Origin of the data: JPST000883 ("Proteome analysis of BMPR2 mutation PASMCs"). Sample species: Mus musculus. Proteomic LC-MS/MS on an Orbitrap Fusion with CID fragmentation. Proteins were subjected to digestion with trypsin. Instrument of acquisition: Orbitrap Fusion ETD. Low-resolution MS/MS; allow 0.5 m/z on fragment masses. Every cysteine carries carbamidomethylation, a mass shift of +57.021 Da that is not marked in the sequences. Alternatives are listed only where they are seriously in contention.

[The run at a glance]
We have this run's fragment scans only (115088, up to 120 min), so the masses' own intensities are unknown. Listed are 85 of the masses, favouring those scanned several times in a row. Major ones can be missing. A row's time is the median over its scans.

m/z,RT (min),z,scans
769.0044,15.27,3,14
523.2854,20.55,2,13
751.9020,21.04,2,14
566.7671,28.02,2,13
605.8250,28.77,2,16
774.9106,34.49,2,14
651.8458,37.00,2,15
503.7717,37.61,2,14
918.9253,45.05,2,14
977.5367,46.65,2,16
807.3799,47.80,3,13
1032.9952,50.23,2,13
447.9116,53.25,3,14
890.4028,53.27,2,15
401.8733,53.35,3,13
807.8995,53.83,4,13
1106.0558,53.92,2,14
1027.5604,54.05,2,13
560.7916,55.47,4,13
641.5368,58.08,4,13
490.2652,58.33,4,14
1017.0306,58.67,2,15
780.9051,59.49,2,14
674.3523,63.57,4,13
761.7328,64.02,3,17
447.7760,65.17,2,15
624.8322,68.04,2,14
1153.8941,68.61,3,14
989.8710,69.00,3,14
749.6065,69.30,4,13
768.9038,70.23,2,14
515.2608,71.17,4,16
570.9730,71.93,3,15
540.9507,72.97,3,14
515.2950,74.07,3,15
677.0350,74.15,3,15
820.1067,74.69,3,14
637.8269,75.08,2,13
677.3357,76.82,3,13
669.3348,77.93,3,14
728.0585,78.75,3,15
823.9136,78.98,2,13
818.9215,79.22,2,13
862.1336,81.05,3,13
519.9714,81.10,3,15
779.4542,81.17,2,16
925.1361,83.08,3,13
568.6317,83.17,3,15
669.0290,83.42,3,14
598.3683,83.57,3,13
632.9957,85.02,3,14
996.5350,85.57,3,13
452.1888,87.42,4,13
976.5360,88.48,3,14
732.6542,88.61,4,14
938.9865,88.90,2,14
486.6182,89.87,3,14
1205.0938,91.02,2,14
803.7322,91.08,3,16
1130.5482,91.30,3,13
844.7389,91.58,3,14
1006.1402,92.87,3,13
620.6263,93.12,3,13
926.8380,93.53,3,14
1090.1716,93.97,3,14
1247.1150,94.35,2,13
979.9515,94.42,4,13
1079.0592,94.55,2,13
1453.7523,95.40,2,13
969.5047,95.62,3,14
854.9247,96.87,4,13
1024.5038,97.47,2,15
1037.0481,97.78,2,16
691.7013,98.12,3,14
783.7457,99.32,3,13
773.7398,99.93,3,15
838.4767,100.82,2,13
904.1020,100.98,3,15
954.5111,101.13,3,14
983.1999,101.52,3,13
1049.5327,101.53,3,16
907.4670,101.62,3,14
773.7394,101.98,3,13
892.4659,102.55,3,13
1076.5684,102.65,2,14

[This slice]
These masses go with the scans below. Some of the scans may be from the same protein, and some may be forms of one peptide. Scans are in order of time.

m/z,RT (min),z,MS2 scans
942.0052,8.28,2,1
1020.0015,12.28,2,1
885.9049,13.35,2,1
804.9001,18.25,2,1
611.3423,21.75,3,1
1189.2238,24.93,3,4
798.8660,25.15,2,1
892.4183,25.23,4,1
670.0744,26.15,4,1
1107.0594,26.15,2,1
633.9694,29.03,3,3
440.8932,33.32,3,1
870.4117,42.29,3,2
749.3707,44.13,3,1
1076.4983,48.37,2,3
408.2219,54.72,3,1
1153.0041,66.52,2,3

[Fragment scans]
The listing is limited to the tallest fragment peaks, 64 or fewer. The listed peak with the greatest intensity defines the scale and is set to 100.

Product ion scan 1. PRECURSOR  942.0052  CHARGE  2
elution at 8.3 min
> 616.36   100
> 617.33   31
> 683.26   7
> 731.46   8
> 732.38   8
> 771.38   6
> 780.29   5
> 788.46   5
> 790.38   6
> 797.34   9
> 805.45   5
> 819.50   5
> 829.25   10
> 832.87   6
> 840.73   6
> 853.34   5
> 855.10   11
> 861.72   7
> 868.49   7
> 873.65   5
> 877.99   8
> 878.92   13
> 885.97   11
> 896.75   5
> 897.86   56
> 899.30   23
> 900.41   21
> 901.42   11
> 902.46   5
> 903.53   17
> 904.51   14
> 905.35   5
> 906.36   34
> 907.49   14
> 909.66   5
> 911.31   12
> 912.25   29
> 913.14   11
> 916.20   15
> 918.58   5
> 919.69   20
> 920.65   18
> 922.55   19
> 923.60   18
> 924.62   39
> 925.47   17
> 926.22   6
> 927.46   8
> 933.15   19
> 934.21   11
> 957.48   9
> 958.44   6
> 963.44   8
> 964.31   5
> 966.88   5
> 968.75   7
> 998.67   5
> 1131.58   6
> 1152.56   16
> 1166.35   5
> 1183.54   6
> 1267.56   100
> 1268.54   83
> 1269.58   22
Suggested sequence: AHVTHHSRPEDKVTLR
Match confidence: 90%
Protein: H-2 class I histocompatibility antigen, K-B alpha chain (H2-K1, P01901)
Matched peaks: 616.36 (y5) | 617.33 (y5 13C) | 683.26 (b6) | 731.46 (y6) | 788.46 (y13++) | 855.10 (b15++) | 906.36 (y15++) | 933.15 (prec-H2O++) | 957.48 (y8) | 958.44 (y8 13C) | 1152.56 (b10) | 1183.54 (y10-NH3) | 1267.56 (b11) | 1268.54 (b11 13C)

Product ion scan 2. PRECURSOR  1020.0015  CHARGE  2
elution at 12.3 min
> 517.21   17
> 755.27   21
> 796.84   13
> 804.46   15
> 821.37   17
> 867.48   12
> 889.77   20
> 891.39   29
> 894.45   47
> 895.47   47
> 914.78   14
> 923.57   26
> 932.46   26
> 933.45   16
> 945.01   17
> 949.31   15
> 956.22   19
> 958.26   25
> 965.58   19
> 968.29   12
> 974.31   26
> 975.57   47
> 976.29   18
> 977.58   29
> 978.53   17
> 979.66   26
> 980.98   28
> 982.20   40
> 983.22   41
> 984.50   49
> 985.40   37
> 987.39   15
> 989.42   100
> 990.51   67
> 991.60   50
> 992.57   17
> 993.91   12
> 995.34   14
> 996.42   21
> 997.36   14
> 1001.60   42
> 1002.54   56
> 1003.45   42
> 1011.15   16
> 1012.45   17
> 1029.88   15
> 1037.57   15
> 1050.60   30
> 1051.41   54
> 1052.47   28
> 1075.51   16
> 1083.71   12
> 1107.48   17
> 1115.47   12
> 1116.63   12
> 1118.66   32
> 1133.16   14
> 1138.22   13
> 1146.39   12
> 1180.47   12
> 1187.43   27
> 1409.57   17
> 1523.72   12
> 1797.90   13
Suggested sequence: KLQEMSSKTDSATDTTAPK
Match confidence: 90%
Protein: Fatty acid synthase (Fasn, P19096)
Matched peaks: 517.21 (y5) | 804.46 (y8 or b7) | 891.39 (y9) | 932.46 (b8) | 933.45 (b8 13C) | 956.22 (y18++) | 1011.15 (prec-H2O++) | 1107.48 (y11) | 1409.57 (y14) | 1523.72 (y15-NH3) | 1797.90 (y17)

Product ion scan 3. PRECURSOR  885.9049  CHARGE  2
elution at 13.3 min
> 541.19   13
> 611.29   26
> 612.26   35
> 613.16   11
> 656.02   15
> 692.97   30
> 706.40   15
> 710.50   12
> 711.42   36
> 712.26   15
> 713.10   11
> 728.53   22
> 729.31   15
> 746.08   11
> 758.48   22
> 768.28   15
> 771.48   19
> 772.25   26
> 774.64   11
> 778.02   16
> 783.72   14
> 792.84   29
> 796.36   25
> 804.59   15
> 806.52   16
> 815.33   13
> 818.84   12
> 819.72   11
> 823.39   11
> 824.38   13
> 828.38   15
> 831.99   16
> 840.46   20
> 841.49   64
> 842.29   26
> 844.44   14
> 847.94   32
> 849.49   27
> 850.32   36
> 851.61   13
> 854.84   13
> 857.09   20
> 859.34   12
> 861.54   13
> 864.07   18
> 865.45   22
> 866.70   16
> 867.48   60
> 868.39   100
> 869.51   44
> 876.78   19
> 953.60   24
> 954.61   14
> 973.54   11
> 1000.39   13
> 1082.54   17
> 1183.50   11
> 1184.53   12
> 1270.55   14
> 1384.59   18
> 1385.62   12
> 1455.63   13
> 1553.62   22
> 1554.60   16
Suggested sequence: SVEAGGSTEGKYEEEAK
Match confidence: 99%
Protein: Solute carrier family 23 member 2 (Slc23a2, Q9EPR4)
Matched peaks: 692.97 (y13++) | 728.53 (y14++) | 768.28 (y6) | 792.84 (y15++) | 876.78 (prec-H2O++) | 953.60 (y8) | 954.61 (y8 13C) | 1082.54 (y9) | 1183.50 (y10) | 1270.55 (y11) | 1384.59 (y13) | 1385.62 (y13 13C) | 1455.63 (y14) | 1553.62 (b15) | 1554.60 (b15 13C)

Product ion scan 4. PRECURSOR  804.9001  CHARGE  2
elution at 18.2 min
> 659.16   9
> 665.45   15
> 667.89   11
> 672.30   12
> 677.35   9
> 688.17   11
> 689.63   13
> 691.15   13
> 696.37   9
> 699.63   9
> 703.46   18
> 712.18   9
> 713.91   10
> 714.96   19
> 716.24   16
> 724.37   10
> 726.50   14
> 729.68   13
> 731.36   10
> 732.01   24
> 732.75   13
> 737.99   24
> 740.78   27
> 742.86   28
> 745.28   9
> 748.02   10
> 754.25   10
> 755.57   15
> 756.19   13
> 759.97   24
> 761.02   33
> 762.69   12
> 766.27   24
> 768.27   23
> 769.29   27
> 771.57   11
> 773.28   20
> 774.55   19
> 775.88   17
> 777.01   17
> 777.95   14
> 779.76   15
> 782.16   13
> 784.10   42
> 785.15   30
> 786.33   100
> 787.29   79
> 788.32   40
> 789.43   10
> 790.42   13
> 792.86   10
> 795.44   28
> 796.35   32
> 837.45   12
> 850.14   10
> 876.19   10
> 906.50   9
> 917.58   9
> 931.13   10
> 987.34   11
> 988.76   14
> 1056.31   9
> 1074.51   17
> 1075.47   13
Suggested sequence: KQYDSFTYKTEAK
Match confidence: 90%
Protein: Transmembrane emp24 domain-containing protein 3 (Tmed3, Q78IS1)
Matched peaks: 769.29 (b6) | 796.35 (prec-H2O++) | 1074.51 (y9) | 1075.47 (y9 13C)

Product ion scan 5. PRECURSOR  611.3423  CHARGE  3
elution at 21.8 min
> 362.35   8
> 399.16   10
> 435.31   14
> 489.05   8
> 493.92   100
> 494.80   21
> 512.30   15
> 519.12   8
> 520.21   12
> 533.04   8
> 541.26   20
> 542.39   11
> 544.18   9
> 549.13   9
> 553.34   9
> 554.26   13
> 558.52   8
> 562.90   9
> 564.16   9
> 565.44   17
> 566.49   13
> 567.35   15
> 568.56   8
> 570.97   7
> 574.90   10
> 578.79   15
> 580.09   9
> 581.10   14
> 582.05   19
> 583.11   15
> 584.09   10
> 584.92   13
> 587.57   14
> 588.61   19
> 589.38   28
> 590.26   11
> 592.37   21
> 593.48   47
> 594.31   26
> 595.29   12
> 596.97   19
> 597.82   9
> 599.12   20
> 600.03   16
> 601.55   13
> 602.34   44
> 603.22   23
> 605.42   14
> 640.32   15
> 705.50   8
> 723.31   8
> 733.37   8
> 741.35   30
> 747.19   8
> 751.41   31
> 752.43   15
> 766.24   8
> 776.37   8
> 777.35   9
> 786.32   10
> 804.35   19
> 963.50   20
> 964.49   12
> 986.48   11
Suggested sequence: LPRPSSLPDKTQLHSR
Match confidence: 99%
Protein: Fermitin family homolog 3 (Fermt3, Q8K1B8)
Matched peaks: 399.16 (y3) | 512.30 (y4) | 596.97 (b11++) | 640.32 (y5) | 723.31 (y6-H2O) | 733.37 (y13++ or b7-H2O) | 741.35 (y6) | 751.41 (b7) | 752.43 (b7 13C) | 963.50 (b9) | 964.49 (b9 13C)

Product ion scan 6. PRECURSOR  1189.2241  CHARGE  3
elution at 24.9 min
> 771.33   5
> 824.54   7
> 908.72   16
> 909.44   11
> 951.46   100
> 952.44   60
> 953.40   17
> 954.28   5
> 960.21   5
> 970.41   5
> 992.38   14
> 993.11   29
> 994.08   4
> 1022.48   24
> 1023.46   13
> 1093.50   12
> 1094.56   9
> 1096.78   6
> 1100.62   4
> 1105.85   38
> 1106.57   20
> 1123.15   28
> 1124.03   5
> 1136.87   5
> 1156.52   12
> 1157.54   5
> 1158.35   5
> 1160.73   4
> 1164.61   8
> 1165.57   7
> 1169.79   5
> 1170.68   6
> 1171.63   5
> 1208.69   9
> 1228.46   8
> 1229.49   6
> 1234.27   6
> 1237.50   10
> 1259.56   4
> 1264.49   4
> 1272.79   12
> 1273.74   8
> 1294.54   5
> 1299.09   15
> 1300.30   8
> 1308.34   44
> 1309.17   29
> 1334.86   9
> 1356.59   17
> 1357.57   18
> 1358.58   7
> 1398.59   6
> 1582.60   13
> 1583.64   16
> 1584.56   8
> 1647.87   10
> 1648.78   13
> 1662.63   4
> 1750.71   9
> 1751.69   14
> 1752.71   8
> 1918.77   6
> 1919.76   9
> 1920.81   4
Suggested sequence: AEPEKSEGAAEEQPEPAPAPEQEAAAPGPAAGGEAPK
Match confidence: 90%
Protein: Brain acid soluble protein 1 (Basp1, Q91XV3)
Matched peaks: 771.33 (b7) | 824.54 (y18++) | 908.72 (y20++) | 951.46 (y11) | 952.44 (y11 13C) | 970.41 (b10) | 992.38 (y22++) | 1022.48 (y12) | 1023.46 (y12 13C) | 1093.50 (y13) | 1094.56 (y13 13C) | 1105.85 (y24++) | 1136.87 (b22++) | 1164.61 (y14) | 1165.57 (y14 13C) | 1169.79 (y25++) | 1228.46 (b12) | 1229.49 (b12 13C) | 1234.27 (y26++) | 1237.50 (b24++) | 1272.79 (b25++) | 1299.09 (y27++ or b26-H2O++) | 1308.34 (b26++) | 1356.59 (b13 or b27++) | 1398.59 (y30++) | 1582.60 (b15) | 1583.64 (b15 13C) | 1647.87 (y18) | 1648.78 (y18 13C) | 1662.63 (b16-NH3) | 1750.71 (b17) | 1918.77 (b19)

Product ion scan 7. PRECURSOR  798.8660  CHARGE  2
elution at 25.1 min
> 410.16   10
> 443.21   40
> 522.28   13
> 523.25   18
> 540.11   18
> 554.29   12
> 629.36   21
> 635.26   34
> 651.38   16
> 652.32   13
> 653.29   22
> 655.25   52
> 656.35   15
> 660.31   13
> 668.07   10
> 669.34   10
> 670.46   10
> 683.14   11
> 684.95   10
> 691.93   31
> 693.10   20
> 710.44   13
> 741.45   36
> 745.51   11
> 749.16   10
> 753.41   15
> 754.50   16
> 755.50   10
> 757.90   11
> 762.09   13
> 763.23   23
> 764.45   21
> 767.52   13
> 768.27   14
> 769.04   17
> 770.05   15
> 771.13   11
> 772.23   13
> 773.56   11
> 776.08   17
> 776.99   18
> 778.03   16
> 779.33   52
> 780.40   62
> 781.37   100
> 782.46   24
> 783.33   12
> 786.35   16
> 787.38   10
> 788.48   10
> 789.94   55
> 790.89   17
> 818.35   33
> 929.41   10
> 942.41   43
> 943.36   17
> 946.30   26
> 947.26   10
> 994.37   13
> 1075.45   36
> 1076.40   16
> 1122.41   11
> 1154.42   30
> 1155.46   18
Suggested sequence: DVLGHEQYPDHMR
Match confidence: 99%
Protein: Transmembrane glycoprotein NMB (Gpnmb, Q99P91)
Matched peaks: 443.21 (y3) | 522.28 (b5) | 635.26 (y10++) | 651.38 (b6) | 655.25 (y5) | 656.35 (y5 13C) | 691.93 (y11++) | 741.45 (y12++) | 779.33 (b7) | 789.94 (prec-H2O++) | 818.35 (y6) | 929.41 (y7-NH3) | 942.41 (b8) | 943.36 (b8 13C) | 946.30 (y7) | 947.26 (y7 13C) | 1075.45 (y8) | 1076.40 (y8 13C) | 1154.42 (b10) | 1155.46 (b10 13C)

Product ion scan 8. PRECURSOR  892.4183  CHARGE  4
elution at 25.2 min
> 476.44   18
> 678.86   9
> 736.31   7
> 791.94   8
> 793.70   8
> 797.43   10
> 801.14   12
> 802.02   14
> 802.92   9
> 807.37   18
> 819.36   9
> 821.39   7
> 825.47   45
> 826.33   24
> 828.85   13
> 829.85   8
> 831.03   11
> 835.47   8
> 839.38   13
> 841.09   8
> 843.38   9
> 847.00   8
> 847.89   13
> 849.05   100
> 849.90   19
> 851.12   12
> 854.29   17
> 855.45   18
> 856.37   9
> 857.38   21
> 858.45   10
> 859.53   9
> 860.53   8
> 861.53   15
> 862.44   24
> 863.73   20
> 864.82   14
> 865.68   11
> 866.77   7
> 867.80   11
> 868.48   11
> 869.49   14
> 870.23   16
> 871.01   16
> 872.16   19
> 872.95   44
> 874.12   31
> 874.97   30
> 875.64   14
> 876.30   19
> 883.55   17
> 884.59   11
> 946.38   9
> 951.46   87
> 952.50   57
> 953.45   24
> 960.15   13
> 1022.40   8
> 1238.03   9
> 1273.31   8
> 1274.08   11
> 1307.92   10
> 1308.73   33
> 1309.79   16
Suggested sequence: AEPEKSEGAAEEQPEPAPAPEQ[+0.9840]EAAAPGPAAGGEAPK
Match confidence: 35%
Alternatives: AEPEKSEGAAEEQPEPAPAPEQEAAAPGPAAGGEAPK selected as M+1 - 35%; AEPEKSEGAAEEQ[+0.9840]PEPAPAPEQEAAAPGPAAGGEAPK - 10%; something unlisted - 20%
Protein: Brain acid soluble protein 1 (Basp1, Q91XV3), if the peptide is right
Matched peaks for the first candidate: 476.44 (y11++) | 678.86 (b13++) | 791.94 (b15++) | 797.43 (y9) | 854.29 (y10) | 951.46 (y11) | 952.50 (y11 13C) | 960.15 (b19++) | 1022.40 (y12) | 1273.31 (b25++) | 1308.73 (b26++)

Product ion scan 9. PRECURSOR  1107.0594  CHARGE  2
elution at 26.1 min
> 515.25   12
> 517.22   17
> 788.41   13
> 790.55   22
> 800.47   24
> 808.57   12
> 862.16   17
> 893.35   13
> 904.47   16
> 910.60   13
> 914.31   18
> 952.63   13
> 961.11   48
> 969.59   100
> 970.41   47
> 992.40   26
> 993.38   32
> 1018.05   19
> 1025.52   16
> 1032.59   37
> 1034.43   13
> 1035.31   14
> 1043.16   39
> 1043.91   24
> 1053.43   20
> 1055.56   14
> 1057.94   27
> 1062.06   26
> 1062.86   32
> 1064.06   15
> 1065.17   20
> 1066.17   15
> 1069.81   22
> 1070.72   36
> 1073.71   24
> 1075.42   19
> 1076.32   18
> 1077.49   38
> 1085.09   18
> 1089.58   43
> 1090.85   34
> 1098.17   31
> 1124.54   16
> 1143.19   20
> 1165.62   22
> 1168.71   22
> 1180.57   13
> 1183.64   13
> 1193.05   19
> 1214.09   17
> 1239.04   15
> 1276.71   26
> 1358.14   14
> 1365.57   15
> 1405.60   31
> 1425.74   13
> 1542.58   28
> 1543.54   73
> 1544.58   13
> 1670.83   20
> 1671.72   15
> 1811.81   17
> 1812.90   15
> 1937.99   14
Suggested sequence: KFPGIKHEYQANGPEDLNR
Match confidence: 99%
Protein: Destrin (Dstn, Q9R0P5)
Matched peaks: 515.25 (a5) | 517.22 (y4) | 790.55 (b7-H2O) | 800.47 (y7) | 808.57 (b7) | 914.31 (y8) | 969.59 (y17++) | 1043.16 (y18++) | 1098.17 (prec-H2O++) | 1276.71 (y11) | 1405.60 (y12) | 1542.58 (y13) | 1670.83 (y14) | 1671.72 (y14 13C) | 1811.81 (b16) | 1812.90 (b16 13C) | 1937.99 (y17)

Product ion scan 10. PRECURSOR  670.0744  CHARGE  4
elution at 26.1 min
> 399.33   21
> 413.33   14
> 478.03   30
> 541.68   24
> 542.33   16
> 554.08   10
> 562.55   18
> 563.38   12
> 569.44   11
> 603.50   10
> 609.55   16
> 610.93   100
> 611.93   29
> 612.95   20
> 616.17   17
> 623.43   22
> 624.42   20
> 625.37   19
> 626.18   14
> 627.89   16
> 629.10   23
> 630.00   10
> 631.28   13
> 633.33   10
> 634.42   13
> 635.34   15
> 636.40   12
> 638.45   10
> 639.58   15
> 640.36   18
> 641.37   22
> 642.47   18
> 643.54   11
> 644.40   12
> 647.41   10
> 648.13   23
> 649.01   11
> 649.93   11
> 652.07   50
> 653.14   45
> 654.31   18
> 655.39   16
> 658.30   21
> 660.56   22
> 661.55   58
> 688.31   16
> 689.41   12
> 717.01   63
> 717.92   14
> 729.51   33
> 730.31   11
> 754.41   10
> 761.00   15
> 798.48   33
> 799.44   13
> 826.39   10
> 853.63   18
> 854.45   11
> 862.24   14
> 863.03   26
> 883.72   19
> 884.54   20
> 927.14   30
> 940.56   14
Suggested sequence: FRDVLGHEQYPDHMREHNQLR
Match confidence: 99%
Protein: Transmembrane glycoprotein NMB (Gpnmb, Q99P91)
Matched peaks: 413.33 (b7++) | 478.03 (b8++) | 610.93 (y9++) | 623.43 (b10++) | 631.28 (b5) | 688.31 (b6) | 717.01 (y11++) | 729.51 (b12++) | 798.48 (y12++) | 927.14 (y14++)

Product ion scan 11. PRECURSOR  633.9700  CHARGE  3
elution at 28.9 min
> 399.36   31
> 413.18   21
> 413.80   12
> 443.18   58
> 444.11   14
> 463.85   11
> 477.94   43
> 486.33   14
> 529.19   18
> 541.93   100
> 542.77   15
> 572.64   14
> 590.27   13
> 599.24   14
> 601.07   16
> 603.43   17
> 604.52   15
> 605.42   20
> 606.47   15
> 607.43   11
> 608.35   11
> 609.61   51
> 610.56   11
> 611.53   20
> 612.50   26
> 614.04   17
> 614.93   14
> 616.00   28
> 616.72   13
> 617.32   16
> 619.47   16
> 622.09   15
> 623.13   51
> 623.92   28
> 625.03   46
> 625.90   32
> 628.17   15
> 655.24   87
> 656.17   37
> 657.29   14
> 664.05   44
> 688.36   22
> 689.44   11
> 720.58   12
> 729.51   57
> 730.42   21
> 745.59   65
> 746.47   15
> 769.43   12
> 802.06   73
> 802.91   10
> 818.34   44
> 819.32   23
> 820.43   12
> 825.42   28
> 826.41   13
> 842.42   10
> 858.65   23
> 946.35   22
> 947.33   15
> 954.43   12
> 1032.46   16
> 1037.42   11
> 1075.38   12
Against scan 7, the neutral mass is about 303.17 Da heavier. The peaks in common include that scan's y3, y5, y6, y7 and y8. Shifted by that mass: that scan's b5 to 825.42 (b7 here), b6 to 954.43 (b8 here).
Suggested sequence: FRDVLGHEQYPDHMR
Match confidence: 90%
Protein: Transmembrane glycoprotein NMB (Gpnmb, Q99P91)
Matched peaks: 413.18 (b7++) | 443.18 (y3) | 444.11 (y3 13C) | 477.94 (b8++) | 541.93 (b9++) | 623.13 (b10++) | 628.17 (prec-H2O+++) | 655.24 (y5) | 656.17 (y5 13C) | 688.36 (b6) | 689.44 (b6 13C) | 729.51 (b12++) | 818.34 (y6) | 819.32 (y6 13C) | 825.42 (b7) | 826.41 (b7 13C) | 946.35 (y7) | 947.33 (y7 13C) | 954.43 (b8) | 1075.38 (y8)

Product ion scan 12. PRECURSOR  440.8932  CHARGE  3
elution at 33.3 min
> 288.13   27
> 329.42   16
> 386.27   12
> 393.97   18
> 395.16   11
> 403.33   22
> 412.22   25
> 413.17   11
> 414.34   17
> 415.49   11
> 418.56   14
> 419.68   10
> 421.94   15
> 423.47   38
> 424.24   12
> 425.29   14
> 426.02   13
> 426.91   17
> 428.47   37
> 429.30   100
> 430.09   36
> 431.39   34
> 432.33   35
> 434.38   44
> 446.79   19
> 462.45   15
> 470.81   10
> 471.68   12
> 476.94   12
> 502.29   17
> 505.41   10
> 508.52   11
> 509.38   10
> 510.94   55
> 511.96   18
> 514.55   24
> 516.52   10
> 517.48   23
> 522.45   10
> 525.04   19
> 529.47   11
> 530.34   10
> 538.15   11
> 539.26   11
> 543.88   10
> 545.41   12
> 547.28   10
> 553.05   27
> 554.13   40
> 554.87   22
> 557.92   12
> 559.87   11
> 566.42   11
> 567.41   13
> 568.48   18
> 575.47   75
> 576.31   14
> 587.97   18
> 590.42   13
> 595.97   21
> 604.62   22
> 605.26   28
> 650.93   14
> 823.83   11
Suggested sequence: GNEQSFRVDLR
Match confidence: 99%
Protein: H-2 class I histocompatibility antigen, K-B alpha chain (H2-K1, P01901) (or a close relative)
Matched peaks: 288.13 (y2) | 403.33 (y3 or y6++) | 429.30 (b4) | 446.79 (y7++) | 502.29 (y4) | 510.94 (y8++) | 517.48 (b9++) | 575.47 (y9++)

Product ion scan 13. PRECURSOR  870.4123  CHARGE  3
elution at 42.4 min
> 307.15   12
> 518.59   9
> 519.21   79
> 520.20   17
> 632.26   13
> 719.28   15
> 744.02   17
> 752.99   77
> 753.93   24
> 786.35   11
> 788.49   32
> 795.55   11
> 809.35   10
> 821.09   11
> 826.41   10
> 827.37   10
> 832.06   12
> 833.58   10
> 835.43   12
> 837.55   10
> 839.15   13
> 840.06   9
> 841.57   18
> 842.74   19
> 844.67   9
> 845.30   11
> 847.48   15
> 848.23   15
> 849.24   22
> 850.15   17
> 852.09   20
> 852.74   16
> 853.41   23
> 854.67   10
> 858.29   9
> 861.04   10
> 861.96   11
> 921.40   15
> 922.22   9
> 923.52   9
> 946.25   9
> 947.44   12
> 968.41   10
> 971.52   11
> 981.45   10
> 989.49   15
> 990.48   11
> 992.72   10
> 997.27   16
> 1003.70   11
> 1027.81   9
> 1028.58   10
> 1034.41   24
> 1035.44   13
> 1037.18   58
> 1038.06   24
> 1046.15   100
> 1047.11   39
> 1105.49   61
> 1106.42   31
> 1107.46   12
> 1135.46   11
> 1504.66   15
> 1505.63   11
Suggested sequence: NTGGKGGDYALAPGSQTSDLSLPDCK
Match confidence: 90%
Protein: H-2 class I histocompatibility antigen, K-B alpha chain (H2-K1, P01901)
Matched peaks: 307.15 (y2) | 519.21 (y4) | 520.20 (y4 13C) | 632.26 (y5) | 719.28 (y6) | 752.99 (y14++) | 788.49 (y15++ or b17++) | 832.06 (b18++) | 921.40 (b10) | 922.22 (b10 13C) | 946.25 (b20++) | 947.44 (y8) | 989.49 (b21++) | 1034.41 (y9 or b11) | 1037.18 (b22-H2O++) | 1046.15 (b22++) | 1105.49 (b12) | 1106.42 (b12 13C) | 1135.46 (y10) | 1504.66 (y14) | 1505.63 (y14 13C)

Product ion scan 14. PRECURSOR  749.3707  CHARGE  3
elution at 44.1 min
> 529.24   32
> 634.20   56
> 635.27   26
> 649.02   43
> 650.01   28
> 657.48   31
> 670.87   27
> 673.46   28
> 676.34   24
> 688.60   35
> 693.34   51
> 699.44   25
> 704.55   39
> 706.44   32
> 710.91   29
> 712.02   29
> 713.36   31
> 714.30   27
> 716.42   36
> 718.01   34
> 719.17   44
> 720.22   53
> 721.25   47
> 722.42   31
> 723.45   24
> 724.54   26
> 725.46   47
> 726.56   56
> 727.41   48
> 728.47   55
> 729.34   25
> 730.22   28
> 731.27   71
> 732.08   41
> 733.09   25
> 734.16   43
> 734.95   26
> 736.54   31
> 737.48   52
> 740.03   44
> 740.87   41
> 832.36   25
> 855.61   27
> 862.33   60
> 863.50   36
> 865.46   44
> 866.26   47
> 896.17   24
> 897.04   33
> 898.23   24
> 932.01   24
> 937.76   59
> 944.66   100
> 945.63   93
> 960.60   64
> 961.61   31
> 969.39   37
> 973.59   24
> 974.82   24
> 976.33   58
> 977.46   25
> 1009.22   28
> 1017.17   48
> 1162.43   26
Suggested sequence: VNLKKPCPFWNDINQCGR
Match confidence: 99%
Protein: ERO1-like protein alpha (Ero1a, Q8R180)
Matched peaks: 634.20 (y5) | 635.27 (y5 13C) | 693.34 (b11++) | 730.22 (y6-NH3) | 832.36 (y13++) | 862.33 (y7) | 863.50 (y7 13C) | 896.17 (y14++) | 960.60 (y15++) | 976.33 (y8) | 977.46 (y8 13C) | 1017.17 (y16++) | 1162.43 (y9)

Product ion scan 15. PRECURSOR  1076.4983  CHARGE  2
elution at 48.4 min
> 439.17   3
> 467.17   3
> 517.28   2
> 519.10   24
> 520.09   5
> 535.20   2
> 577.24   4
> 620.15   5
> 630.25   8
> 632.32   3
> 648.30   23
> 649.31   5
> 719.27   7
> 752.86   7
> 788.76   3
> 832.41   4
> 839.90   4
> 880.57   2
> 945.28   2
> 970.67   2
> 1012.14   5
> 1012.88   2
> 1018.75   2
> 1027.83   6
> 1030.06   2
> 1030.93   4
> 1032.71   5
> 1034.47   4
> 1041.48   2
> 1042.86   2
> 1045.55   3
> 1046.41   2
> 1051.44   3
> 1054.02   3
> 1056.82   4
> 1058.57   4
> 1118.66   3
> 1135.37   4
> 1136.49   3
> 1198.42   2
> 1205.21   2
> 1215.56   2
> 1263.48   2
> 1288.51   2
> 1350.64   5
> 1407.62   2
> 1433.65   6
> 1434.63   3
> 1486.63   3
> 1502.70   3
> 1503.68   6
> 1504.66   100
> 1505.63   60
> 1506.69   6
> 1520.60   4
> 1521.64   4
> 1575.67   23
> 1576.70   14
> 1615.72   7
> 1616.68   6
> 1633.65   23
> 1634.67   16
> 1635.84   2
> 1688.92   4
Compared with scan 13, this peptide measures about 457.23 Da lighter. The peaks in common include scan 13's y4, y5, y6, y14 and y14++. Moved by the same mass: that scan's b12 to 648.30 (b7 here).
Suggested sequence: GGDYALAPGSQTSDLSLPDCK
Match confidence: 99%
Protein: H-2 class I histocompatibility antigen, K-B alpha chain (H2-K1, P01901)
Matched peaks: 519.10 (y4) | 520.09 (y4 13C) | 577.24 (b6) | 630.25 (b7-H2O) | 632.32 (y5) | 648.30 (b7) | 649.31 (b7 13C) | 719.27 (y6) | 752.86 (y14++) | 832.41 (y7) | 880.57 (y17++) | 1034.47 (y9) | 1263.48 (y11) | 1350.64 (y12) | 1407.62 (y13) | 1433.65 (b15) | 1434.63 (b15 13C) | 1486.63 (y14-H2O) | 1502.70 (b16-H2O) | 1503.68 (b16-NH3) | 1504.66 (y14) | 1505.63 (y14 13C) | 1520.60 (b16) | 1521.64 (b16 13C) | 1575.67 (y15) | 1576.70 (y15 13C) | 1615.72 (b17-H2O) | 1633.65 (b17) | 1634.67 (b17 13C) | 1688.92 (y16)

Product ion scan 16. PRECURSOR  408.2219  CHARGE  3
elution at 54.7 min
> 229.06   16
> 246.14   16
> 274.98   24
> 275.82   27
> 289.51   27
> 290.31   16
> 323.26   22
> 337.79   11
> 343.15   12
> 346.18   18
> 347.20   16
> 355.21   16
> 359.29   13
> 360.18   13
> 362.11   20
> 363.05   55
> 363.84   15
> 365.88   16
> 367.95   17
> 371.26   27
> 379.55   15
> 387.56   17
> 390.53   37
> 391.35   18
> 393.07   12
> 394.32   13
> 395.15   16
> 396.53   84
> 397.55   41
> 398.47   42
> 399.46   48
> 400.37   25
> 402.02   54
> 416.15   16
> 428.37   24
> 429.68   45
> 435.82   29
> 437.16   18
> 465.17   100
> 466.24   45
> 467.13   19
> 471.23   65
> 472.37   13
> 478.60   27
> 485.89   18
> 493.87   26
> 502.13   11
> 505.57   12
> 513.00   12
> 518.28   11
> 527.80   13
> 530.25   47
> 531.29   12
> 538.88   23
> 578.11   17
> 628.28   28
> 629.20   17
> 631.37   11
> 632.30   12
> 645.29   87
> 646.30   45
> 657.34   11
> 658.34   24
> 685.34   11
Suggested sequence: FSMVIDNGIVK
Match confidence: 99%
Protein: Peroxiredoxin-5, mitochondrial (Prdx5, P99029)
Matched peaks: 246.14 (y2) | 323.26 (y6++) | 359.29 (y3) | 416.15 (y4) | 429.68 (y8++) | 465.17 (b4) | 530.25 (y5) | 531.29 (y5 13C) | 578.11 (b5) | 645.29 (y6) | 646.30 (y6 13C)

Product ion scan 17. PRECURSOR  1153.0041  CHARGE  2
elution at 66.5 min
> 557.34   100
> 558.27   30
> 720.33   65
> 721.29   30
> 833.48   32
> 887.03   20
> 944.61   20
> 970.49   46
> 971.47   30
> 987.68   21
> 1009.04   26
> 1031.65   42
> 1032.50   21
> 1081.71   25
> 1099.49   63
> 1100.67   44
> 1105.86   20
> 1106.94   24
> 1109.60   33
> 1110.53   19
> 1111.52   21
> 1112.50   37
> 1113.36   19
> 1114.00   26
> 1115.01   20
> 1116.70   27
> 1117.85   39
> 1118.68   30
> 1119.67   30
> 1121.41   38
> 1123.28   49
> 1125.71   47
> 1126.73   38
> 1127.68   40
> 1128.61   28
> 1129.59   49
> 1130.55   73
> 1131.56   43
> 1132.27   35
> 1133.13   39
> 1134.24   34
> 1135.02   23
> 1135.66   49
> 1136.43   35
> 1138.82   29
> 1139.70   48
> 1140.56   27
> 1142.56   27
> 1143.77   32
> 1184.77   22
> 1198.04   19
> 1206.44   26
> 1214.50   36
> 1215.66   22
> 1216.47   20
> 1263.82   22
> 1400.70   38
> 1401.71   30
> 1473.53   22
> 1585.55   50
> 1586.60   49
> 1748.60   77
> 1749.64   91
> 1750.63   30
Suggested sequence: GWSSDENEWDEHLYPVWR
Match confidence: 99%
Protein: Transmembrane glycoprotein NMB (Gpnmb, Q99P91)
Matched peaks: 557.34 (y4) | 558.27 (y4 13C) | 720.33 (y5) | 721.29 (y5 13C) | 833.48 (y6) | 887.03 (y13++) | 944.61 (y14++) | 970.49 (y7) | 971.47 (y7 13C) | 1031.65 (y16++) | 1099.49 (y8) | 1100.67 (y8 13C) | 1143.77 (prec-H2O++) | 1206.44 (b10) | 1214.50 (y9) | 1215.66 (y9 13C) | 1400.70 (y10) | 1401.71 (y10 13C) | 1585.55 (b13) | 1586.60 (b13 13C) | 1748.60 (b14) | 1749.64 (b14 13C)

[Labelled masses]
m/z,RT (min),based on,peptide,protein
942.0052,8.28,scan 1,AHVTHHSRPEDKVTLR,H2-K1
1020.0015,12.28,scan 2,KLQEMSSKTDSATDTTAPK,Fasn
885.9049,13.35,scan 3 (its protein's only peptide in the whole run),SVEAGGSTEGKYEEEAK,Slc23a2 (rests on one peptide)
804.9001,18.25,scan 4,KQYDSFTYKTEAK,Tmed3
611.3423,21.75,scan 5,LPRPSSLPDKTQLHSR,Fermt3
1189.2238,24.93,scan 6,AEPEKSEGAAEEQPEPAPAPEQEAAAPGPAAGGEAPK,Basp1
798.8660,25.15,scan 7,DVLGHEQYPDHMR,Gpnmb
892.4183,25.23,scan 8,AEPEKSEGAAEEQPEPAPAPEQ[+0.9840]EAAAPGPAAGGEAPK (only a guess),"Basp1, if the peptide is right"
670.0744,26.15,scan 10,FRDVLGHEQYPDHMREHNQLR,Gpnmb
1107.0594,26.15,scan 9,KFPGIKHEYQANGPEDLNR,Dstn
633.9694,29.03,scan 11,FRDVLGHEQYPDHMR,Gpnmb
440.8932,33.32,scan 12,GNEQSFRVDLR,H2-K1 (or a close relative)
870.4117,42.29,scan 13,NTGGKGGDYALAPGSQTSDLSLPDCK,H2-K1
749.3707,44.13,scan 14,VNLKKPCPFWNDINQCGR,Ero1a
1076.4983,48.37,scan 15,GGDYALAPGSQTSDLSLPDCK,H2-K1
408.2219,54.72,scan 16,FSMVIDNGIVK,Prdx5
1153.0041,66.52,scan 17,GWSSDENEWDEHLYPVWR,Gpnmb

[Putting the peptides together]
- Scans 1, 12, 13 and 15: 4 peptides of H-2 class I histocompatibility antigen, K-B alpha chain (H2-K1, P01901). These scans cover residues 90-100, 208-223 and 334-359 of its 369 residues. 1 of the peptides could also come from a close relative.
- Scans 7, 10, 11 and 17: 4 peptides of Transmembrane glycoprotein NMB (Gpnmb, Q99P91). These scans cover residues 25-63 of its 574 residues.